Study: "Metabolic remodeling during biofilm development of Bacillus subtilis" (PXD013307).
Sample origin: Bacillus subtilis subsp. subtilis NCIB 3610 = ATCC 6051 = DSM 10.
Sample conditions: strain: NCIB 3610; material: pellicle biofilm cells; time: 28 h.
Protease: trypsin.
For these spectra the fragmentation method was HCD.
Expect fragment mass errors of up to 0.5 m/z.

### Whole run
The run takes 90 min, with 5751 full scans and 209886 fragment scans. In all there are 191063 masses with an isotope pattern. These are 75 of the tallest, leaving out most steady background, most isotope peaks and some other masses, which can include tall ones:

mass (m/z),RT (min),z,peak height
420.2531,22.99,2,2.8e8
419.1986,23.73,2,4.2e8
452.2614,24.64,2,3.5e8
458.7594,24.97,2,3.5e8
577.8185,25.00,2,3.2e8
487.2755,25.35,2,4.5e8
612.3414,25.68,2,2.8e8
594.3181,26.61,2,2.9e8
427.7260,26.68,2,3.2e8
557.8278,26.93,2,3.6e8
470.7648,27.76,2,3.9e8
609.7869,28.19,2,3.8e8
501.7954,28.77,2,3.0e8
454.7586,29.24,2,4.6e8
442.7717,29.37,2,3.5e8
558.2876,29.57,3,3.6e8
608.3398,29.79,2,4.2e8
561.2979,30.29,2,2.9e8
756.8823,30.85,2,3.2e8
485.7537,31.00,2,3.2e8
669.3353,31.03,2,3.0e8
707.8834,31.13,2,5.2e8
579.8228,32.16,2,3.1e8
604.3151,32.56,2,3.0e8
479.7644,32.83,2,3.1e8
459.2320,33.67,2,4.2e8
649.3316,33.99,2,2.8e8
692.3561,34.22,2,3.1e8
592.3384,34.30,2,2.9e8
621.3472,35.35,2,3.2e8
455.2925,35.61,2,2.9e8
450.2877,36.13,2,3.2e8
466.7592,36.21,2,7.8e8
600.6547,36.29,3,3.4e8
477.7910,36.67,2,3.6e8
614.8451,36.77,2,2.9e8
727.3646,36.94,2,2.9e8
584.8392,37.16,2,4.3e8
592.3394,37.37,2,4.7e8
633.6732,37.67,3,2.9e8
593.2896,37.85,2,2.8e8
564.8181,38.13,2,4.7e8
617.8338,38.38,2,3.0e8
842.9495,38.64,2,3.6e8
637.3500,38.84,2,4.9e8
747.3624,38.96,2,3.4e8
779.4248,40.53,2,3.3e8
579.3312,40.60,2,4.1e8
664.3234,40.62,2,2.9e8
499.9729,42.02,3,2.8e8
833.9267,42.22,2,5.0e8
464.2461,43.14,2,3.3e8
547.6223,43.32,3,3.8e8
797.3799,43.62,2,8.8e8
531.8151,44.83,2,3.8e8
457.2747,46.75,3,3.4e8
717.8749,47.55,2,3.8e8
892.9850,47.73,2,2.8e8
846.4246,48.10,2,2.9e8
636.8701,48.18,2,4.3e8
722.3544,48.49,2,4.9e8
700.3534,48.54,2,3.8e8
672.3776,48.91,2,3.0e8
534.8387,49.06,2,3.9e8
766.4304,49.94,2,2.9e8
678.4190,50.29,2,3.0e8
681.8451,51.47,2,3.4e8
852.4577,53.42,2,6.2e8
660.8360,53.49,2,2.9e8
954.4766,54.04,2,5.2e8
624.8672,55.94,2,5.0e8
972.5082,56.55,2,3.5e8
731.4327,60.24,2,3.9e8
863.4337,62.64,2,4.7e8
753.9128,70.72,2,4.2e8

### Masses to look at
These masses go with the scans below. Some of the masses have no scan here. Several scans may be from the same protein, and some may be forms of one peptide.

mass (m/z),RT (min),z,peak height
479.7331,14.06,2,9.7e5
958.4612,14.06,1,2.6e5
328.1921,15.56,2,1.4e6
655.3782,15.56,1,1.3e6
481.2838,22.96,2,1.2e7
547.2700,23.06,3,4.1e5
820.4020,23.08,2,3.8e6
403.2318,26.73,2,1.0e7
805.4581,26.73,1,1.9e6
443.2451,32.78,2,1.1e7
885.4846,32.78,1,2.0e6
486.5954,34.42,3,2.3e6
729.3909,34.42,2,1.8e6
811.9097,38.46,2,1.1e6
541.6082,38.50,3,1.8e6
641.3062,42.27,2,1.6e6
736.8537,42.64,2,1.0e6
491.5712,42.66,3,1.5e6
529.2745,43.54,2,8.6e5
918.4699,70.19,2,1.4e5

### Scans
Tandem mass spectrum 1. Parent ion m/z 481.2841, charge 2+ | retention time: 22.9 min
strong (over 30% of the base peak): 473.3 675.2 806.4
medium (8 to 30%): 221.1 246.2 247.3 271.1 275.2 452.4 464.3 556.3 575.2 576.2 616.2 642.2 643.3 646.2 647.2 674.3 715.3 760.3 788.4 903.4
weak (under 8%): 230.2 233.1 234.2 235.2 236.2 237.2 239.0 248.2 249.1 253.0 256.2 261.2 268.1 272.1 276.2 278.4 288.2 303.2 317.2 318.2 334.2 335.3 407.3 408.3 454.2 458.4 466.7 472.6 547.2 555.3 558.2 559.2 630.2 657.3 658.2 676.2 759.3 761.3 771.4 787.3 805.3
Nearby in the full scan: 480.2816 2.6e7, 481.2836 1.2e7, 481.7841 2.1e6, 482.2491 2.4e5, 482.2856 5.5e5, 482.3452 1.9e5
Best candidate: RYSPAVLR
Certainty: confident, 99%
Close rivals: none in contention
Source protein: Lipoamide acyltransferase component of branched-chain alpha-keto acid dehydrogenase complex (bfmBB, P37942)
Assignments: [(458.4, "y4"), (555.3, "y5"), (642.2, "y6"), (805.3, "y7"), (407.3, "b3"), (575.2, "b5"), (674.3, "b6"), (271.1, "y2-NH3"), (788.4, "y7-NH3"), (303.2, "b2-NH3"), (558.2, "b5-NH3"), (657.3, "b6-NH3")]

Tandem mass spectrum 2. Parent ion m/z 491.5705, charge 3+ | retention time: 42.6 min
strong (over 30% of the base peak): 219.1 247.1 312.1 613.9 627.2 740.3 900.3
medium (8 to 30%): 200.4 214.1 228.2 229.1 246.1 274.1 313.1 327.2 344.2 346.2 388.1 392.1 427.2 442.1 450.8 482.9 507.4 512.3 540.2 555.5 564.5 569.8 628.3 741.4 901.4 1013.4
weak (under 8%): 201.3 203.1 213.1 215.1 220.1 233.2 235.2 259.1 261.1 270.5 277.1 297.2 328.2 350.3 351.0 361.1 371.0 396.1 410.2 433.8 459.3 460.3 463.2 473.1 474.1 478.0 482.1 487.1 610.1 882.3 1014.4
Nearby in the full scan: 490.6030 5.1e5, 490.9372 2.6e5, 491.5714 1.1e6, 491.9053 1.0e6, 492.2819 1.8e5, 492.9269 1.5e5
Best candidate: DMVNLC[Carbamidomethyl]LSLDHR
Certainty: confident, 99%
Close rivals: none in contention
Source protein: Lipoamide acyltransferase component of branched-chain alpha-keto acid dehydrogenase complex (bfmBB, P37942)
Assignments: [(312.1, "y2"), (427.2, "y3"), (214.1, "y3++"), (540.2, "y4"), (270.5, "y4++"), (627.2, "y5"), (740.3, "y6"), (900.3, "y7"), (450.8, "y7++"), (1013.4, "y8"), (507.4, "y8++"), (564.5, "y9++"), (613.9, "y10++"), (247.1, "b2"), (346.2, "b3"), (882.3, "y7-H2O"), (442.1, "b4-H2O"), (219.1, "a2"), (628.3, "y5 13C"), (741.4, "y6 13C"), (901.4, "y7 13C"), (1014.4, "y8 13C")]

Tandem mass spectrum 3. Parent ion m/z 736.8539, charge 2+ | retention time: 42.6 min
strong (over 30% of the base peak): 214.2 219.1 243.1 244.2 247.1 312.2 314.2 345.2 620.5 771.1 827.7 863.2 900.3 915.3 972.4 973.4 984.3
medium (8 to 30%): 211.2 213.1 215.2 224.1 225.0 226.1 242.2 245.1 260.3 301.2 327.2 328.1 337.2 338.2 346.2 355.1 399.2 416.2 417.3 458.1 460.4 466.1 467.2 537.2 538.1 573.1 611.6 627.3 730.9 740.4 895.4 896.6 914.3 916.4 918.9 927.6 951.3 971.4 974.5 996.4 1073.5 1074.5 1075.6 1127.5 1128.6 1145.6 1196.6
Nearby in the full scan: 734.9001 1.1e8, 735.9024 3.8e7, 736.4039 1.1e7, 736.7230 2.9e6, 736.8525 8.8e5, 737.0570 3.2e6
The same neutral mass as scan 2, in a different charge state and at about the same time. Recurring here: that scan's b2, y2, y5, y6 and y7.
Best candidate: DMVNLC[Carbamidomethyl]LSLDHR
Certainty: confident, 99%
Close rivals: none in contention
Source protein: Lipoamide acyltransferase component of branched-chain alpha-keto acid dehydrogenase complex (bfmBB, P37942)
Assignments: [(312.2, "y2"), (627.3, "y5"), (740.4, "y6"), (900.3, "y7"), (1127.5, "y9"), (247.1, "b2"), (573.1, "b5"), (915.3, "b8-H2O"), (219.1, "a2"), (1128.6, "y9 13C")]

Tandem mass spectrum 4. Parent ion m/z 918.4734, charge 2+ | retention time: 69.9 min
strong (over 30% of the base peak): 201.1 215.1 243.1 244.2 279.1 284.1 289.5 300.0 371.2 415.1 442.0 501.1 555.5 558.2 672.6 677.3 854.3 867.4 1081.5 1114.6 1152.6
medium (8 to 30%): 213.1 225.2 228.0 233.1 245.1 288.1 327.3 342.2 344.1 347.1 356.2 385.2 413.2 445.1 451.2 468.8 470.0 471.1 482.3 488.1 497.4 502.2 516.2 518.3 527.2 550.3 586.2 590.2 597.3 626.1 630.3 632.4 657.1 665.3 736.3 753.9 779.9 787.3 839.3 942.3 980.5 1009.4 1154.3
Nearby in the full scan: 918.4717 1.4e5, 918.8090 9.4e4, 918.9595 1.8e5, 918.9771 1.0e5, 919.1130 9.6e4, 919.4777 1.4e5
Best candidate: no peptide assigned

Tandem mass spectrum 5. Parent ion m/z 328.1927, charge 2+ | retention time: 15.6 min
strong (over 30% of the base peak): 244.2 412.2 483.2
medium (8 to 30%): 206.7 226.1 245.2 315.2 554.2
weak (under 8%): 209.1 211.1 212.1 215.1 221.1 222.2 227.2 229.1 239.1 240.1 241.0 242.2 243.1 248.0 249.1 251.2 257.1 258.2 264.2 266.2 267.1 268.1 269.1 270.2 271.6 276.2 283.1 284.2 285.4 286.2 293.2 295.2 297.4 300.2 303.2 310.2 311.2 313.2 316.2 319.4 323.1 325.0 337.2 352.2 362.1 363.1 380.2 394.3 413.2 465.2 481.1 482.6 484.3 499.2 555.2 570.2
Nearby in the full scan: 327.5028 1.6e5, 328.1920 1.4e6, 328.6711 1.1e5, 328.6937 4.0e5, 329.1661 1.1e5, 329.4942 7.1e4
Best candidate: TAAPAPK
Certainty: confident, 99%
Close rivals: none in contention
Source protein: Lipoamide acyltransferase component of branched-chain alpha-keto acid dehydrogenase complex (bfmBB, P37942)
Assignments: [(315.2, "y3"), (412.2, "y4"), (206.7, "y4++"), (483.2, "y5"), (554.2, "y6"), (323.1, "b4-H2O"), (226.1, "b3-H2O or y2-H2O"), (244.2, "y2 or b3"), (413.2, "y4 13C"), (484.3, "y5 13C"), (555.2, "y6 13C")]

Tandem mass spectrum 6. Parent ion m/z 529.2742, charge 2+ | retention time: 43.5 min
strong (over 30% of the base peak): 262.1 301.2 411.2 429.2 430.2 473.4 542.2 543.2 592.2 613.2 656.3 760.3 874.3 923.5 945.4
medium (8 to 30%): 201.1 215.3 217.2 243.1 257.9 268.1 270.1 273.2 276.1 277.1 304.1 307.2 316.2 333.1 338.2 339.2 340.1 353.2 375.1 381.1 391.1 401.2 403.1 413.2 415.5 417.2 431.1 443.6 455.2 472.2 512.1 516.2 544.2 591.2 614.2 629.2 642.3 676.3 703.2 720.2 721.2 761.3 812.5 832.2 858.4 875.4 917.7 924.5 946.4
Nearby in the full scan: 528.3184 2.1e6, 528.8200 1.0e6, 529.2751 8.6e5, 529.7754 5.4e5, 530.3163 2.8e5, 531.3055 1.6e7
Best candidate: [Gln->pyro-Glu]-QILESIDEK
Certainty: tentative, 45%
Close rivals: none in contention
Source protein: Lipoamide acyltransferase component of branched-chain alpha-keto acid dehydrogenase complex (bfmBB, P37942), if the peptide is right
Assignments: [(276.1, "y2"), (391.1, "y3"), (591.2, "y5"), (720.2, "y6"), (338.2, "b3")]

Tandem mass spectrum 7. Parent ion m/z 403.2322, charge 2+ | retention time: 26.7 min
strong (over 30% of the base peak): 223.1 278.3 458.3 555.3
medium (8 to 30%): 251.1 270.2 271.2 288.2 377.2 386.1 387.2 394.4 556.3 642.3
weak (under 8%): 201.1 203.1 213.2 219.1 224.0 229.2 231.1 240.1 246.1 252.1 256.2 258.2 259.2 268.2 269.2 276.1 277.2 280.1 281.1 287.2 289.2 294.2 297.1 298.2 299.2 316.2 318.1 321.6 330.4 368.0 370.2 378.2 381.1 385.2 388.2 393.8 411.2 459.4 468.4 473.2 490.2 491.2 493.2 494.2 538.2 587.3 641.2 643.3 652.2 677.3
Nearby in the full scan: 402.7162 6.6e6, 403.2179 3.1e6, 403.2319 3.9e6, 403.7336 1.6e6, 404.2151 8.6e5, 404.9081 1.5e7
Relative to scan 1, this peptide measures about 156.10 Da lighter. Shared peaks include scan 1's y4, y5 and y6. Moved by the same mass: scan 1's b3 to 251.1 (b2 here).
Best candidate: YSPAVLR
Certainty: confident, 99%
Close rivals: none in contention
Source protein: Lipoamide acyltransferase component of branched-chain alpha-keto acid dehydrogenase complex (bfmBB, P37942)
Assignments: [(288.2, "y2"), (387.2, "y3"), (458.3, "y4"), (555.3, "y5"), (278.3, "y5++"), (642.3, "y6"), (251.1, "b2"), (270.2, "y2-H2O"), (370.2, "y3-NH3"), (223.1, "a2"), (394.4, "prec-H2O++"), (388.2, "y3 13C"), (459.4, "y4 13C"), (556.3, "y5 13C"), (643.3, "y6 13C")]

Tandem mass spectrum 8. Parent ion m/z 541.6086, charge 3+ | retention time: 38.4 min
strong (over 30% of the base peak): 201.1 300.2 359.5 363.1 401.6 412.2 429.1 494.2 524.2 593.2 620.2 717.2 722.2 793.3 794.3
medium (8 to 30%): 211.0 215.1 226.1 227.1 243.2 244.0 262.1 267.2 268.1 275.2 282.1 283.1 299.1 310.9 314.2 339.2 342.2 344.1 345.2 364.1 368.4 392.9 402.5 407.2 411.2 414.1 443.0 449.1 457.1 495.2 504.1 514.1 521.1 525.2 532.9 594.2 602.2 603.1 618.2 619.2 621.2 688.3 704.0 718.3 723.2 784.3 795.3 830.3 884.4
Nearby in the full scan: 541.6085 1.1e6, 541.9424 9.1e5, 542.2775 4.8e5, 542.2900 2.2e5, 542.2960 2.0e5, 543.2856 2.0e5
Best candidate: VNKYDPIAEVMTDK
Certainty: confident, 99%
Close rivals: none in contention
Source protein: Lipoamide acyltransferase component of branched-chain alpha-keto acid dehydrogenase complex (bfmBB, P37942)
Assignments: [(262.1, "y2"), (363.1, "y3"), (494.2, "y4"), (593.2, "y5"), (722.2, "y6"), (793.3, "y7"), (342.2, "b3"), (620.2, "b5"), (717.2, "b6"), (830.3, "b7"), (602.2, "b5-H2O"), (314.2, "a3"), (495.2, "y4 13C"), (621.2, "b5 13C"), (718.3, "b6 13C"), (794.3, "y7 13C")]

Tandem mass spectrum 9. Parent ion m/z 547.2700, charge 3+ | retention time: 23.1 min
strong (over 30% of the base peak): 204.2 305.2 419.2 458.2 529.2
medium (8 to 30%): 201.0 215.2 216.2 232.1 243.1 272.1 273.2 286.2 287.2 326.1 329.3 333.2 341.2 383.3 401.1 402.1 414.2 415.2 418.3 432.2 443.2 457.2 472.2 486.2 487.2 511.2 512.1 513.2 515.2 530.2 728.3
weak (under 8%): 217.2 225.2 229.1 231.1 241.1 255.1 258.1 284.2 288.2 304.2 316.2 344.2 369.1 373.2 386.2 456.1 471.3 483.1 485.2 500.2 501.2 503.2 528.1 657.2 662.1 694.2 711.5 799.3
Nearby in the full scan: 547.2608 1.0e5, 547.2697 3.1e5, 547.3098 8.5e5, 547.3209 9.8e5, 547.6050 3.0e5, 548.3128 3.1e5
Best candidate: QEQPAASEAAENPVAK
Certainty: fairly confident, 90%
Close rivals: none in contention
Source protein: Lipoamide acyltransferase component of branched-chain alpha-keto acid dehydrogenase complex (bfmBB, P37942)
Assignments: [(414.2, "y4"), (329.3, "y6++"), (728.3, "y7"), (799.3, "y8"), (258.1, "b2"), (386.2, "b3"), (457.2, "b9++"), (201.0, "y2-NH3"), (511.2, "y5-NH3"), (241.1, "b2-NH3"), (369.1, "b3-NH3")]

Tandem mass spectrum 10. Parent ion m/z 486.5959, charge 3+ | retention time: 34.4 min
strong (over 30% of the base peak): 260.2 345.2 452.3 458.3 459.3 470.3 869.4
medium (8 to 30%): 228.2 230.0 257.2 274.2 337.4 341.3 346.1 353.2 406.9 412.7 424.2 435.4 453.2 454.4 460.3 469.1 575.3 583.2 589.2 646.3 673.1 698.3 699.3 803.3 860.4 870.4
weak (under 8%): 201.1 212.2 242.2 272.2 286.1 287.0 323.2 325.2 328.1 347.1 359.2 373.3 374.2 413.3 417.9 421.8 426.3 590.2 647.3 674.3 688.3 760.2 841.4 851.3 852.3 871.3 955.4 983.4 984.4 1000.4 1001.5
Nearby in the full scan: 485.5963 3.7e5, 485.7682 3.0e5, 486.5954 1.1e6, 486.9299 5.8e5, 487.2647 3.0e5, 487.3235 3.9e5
Best candidate: RPVVMDNGMIAVR
Certainty: confident, 99%
Close rivals: none in contention
Source protein: Lipoamide acyltransferase component of branched-chain alpha-keto acid dehydrogenase complex (bfmBB, P37942)
Assignments: [(274.2, "y2"), (345.2, "y3"), (458.3, "y4"), (589.2, "y5"), (646.3, "y6"), (760.2, "y7"), (353.2, "b3"), (452.3, "b4"), (583.2, "b5"), (698.3, "b6"), (406.9, "b7++"), (869.4, "b8"), (435.4, "b8++"), (1000.4, "b9"), (257.2, "y2-NH3"), (328.1, "y3-NH3"), (851.3, "b8-H2O"), (852.3, "b8-NH3"), (983.4, "b9-NH3"), (325.2, "a3"), (424.2, "a4"), (453.2, "b4 13C"), (459.3, "y4 13C"), (590.2, "y5 13C"), (647.3, "y6 13C"), (699.3, "b6 13C"), (870.4, "b8 13C")]

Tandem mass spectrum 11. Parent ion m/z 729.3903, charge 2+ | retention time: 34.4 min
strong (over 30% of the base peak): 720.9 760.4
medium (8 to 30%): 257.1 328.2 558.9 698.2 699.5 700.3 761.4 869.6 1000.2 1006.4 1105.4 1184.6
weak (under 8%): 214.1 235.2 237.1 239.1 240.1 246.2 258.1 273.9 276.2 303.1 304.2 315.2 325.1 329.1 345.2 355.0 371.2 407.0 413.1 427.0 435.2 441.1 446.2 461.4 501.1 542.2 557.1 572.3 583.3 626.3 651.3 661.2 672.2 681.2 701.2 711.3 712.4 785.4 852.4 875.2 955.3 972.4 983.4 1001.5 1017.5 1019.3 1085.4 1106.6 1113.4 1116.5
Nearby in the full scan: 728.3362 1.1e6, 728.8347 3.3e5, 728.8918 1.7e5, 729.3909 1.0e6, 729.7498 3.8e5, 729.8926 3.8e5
Same neutral mass as scan 10, at another charge and at about the same time. Shared peaks include scan 10's b5, b6, b8, b9, y3 and y7.
Best candidate: RPVVMDNGMIAVR
Certainty: confident, 99%
Close rivals: none in contention
Source protein: Lipoamide acyltransferase component of branched-chain alpha-keto acid dehydrogenase complex (bfmBB, P37942)
Assignments: [(345.2, "y3"), (760.4, "y7"), (875.2, "y8"), (1006.4, "y9"), (1105.4, "y10"), (583.3, "b5"), (698.2, "b6"), (869.6, "b8"), (1000.2, "b9"), (1113.4, "b10"), (1184.6, "b11"), (257.1, "y2-NH3"), (328.2, "y3-NH3"), (441.1, "y4-NH3"), (572.3, "y5-NH3"), (237.1, "b2-NH3"), (435.2, "b4-NH3"), (681.2, "b6-NH3"), (852.4, "b8-NH3"), (983.4, "b9-NH3"), (325.1, "a3"), (972.4, "a9"), (761.4, "y7 13C"), (1106.6, "y10 13C")]

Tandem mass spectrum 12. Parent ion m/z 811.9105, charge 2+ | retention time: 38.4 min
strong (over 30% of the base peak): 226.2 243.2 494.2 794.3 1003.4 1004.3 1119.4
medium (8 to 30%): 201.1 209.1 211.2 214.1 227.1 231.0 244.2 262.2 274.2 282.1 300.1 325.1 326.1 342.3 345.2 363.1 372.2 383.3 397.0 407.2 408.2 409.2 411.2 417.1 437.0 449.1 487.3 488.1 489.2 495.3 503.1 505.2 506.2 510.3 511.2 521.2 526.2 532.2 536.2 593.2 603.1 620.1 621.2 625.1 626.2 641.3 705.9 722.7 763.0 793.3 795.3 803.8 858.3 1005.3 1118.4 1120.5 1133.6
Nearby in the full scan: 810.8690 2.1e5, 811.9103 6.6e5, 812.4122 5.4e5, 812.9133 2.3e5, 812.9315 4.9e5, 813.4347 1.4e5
Same neutral mass as scan 8, in a different charge state and at about the same time. The peaks in common include scan 8's b3, b5, y2, y3, y4, y5 and y7.
Best candidate: VNKYDPIAEVMTDK
Certainty: confident, 99%
Close rivals: none in contention
Source protein: Lipoamide acyltransferase component of branched-chain alpha-keto acid dehydrogenase complex (bfmBB, P37942)
Assignments: [(262.2, "y2"), (363.1, "y3"), (494.2, "y4"), (593.2, "y5"), (793.3, "y7"), (1003.4, "y9"), (1118.4, "y10"), (641.3, "y11++"), (214.1, "b2"), (342.3, "b3"), (505.2, "b4"), (620.1, "b5"), (325.1, "b3-NH3"), (487.3, "b4-H2O"), (488.1, "b4-NH3")]

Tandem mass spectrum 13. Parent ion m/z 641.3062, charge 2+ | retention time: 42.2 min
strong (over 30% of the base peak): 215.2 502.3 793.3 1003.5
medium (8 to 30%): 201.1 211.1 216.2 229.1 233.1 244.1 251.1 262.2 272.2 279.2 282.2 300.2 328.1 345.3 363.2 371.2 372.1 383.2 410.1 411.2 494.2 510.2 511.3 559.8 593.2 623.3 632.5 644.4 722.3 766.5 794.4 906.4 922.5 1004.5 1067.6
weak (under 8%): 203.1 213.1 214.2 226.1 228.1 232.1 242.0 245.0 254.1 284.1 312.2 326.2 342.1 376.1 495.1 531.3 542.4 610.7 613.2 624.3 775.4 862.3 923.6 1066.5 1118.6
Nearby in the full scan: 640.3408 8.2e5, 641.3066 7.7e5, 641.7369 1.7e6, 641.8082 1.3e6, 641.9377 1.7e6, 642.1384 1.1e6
Compared with scan 8, this peptide measures about 341.21 Da lighter. The peaks in common include that scan's y2, y3, y4, y5, y6 and y7. Shifted by that mass: scan 8's b5 to 279.2 (b2 here), b6 to 376.1 (b3 here).
Best candidate: YDPIAEVMTDK
Certainty: confident, 99%
Close rivals: none in contention
Source protein: Lipoamide acyltransferase component of branched-chain alpha-keto acid dehydrogenase complex (bfmBB, P37942)
Assignments: [(262.2, "y2"), (363.2, "y3"), (494.2, "y4"), (593.2, "y5"), (722.3, "y6"), (793.3, "y7"), (906.4, "y8"), (1003.5, "y9"), (502.3, "y9++"), (1118.6, "y10"), (559.8, "y10++"), (279.2, "b2"), (376.1, "b3"), (244.1, "y2-H2O"), (775.4, "y7-H2O"), (251.1, "a2"), (632.5, "prec-H2O++"), (495.1, "y4 13C"), (794.4, "y7 13C"), (1004.5, "y9 13C")]

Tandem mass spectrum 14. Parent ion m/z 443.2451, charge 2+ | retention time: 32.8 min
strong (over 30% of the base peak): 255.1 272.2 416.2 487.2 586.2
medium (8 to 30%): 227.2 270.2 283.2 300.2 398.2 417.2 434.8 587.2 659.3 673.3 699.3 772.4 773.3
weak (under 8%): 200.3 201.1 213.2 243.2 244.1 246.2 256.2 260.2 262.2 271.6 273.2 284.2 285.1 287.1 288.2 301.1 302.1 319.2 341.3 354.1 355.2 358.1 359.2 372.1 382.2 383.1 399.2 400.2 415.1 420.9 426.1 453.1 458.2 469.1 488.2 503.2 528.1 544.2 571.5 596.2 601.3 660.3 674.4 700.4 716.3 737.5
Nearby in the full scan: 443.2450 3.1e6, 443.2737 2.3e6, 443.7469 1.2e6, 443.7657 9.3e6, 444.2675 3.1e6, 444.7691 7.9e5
Best candidate: WLVAPGDK
Certainty: confident, 99%
Close rivals: none in contention
Source protein: Lipoamide acyltransferase component of branched-chain alpha-keto acid dehydrogenase complex (bfmBB, P37942)
Assignments: [(262.2, "y2"), (319.2, "y3"), (416.2, "y4"), (487.2, "y5"), (586.2, "y6"), (699.3, "y7"), (300.2, "b2"), (398.2, "y4-H2O"), (283.2, "b2-NH3"), (272.2, "a2"), (417.2, "y4 13C"), (488.2, "y5 13C"), (587.2, "y6 13C"), (700.4, "y7 13C")]

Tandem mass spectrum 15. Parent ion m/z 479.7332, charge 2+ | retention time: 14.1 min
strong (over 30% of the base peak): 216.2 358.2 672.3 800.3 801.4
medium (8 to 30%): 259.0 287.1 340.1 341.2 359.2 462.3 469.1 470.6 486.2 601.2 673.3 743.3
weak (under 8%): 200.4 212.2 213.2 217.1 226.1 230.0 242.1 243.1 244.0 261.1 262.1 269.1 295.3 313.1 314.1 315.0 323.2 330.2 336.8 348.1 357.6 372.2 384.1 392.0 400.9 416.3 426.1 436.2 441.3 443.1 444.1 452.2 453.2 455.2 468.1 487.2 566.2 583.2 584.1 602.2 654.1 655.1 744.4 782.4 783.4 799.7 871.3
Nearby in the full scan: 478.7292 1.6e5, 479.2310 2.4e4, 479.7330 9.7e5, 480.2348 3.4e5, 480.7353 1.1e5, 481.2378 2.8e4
Best candidate: SAGAADQPNK
Certainty: confident, 99%
Close rivals: none in contention
Source protein: Lipoamide acyltransferase component of branched-chain alpha-keto acid dehydrogenase complex (bfmBB, P37942)
Assignments: [(261.1, "y2"), (358.2, "y3"), (486.2, "y4"), (672.3, "y6"), (743.3, "y7"), (800.3, "y8"), (871.3, "y9"), (216.2, "b3"), (287.1, "b4"), (341.2, "y3-NH3"), (469.1, "y4-NH3"), (782.4, "y8-H2O"), (269.1, "b4-H2O"), (259.0, "a4"), (340.1, "b5-H2O or y3-H2O"), (601.2, "b7 or y5"), (470.6, "prec-H2O++"), (359.2, "y3 13C"), (487.2, "y4 13C"), (673.3, "y6 13C"), (744.4, "y7 13C"), (801.4, "y8 13C")]

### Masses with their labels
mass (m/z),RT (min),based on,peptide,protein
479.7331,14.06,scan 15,SAGAADQPNK,bfmBB
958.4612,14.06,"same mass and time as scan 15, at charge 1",SAGAADQPNK,bfmBB
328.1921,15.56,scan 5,TAAPAPK,bfmBB
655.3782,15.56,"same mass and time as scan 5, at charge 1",TAAPAPK,bfmBB
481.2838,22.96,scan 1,RYSPAVLR,bfmBB
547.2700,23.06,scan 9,QEQPAASEAAENPVAK,bfmBB
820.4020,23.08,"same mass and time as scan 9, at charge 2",QEQPAASEAAENPVAK,bfmBB
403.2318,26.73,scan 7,YSPAVLR,bfmBB
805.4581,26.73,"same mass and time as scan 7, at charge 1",YSPAVLR,bfmBB
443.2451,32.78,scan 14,WLVAPGDK,bfmBB
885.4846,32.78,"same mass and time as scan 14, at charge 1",WLVAPGDK,bfmBB
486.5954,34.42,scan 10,RPVVMDNGMIAVR,bfmBB
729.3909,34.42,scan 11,RPVVMDNGMIAVR,bfmBB
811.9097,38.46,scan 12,VNKYDPIAEVMTDK,bfmBB
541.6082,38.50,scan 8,VNKYDPIAEVMTDK,bfmBB
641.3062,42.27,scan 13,YDPIAEVMTDK,bfmBB
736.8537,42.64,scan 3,DMVNLC[Carbamidomethyl]LSLDHR,bfmBB
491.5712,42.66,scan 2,DMVNLC[Carbamidomethyl]LSLDHR,bfmBB
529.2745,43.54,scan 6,[Gln->pyro-Glu]-QILESIDEK (only a guess),"bfmBB, if the peptide is right"
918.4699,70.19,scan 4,unlabelled,-

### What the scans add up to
- Scans 1, 2, 3, 5, 7, 8, 9, 10, 11, 12, 13, 14 and 15: 10 peptides of Lipoamide acyltransferase component of branched-chain alpha-keto acid dehydrogenase complex (bfmBB, P37942). These scans cover residues 23-44, 89-114, 116-123, 168-174 and 372-396 of its 424 residues. Scan 6 may belong here too.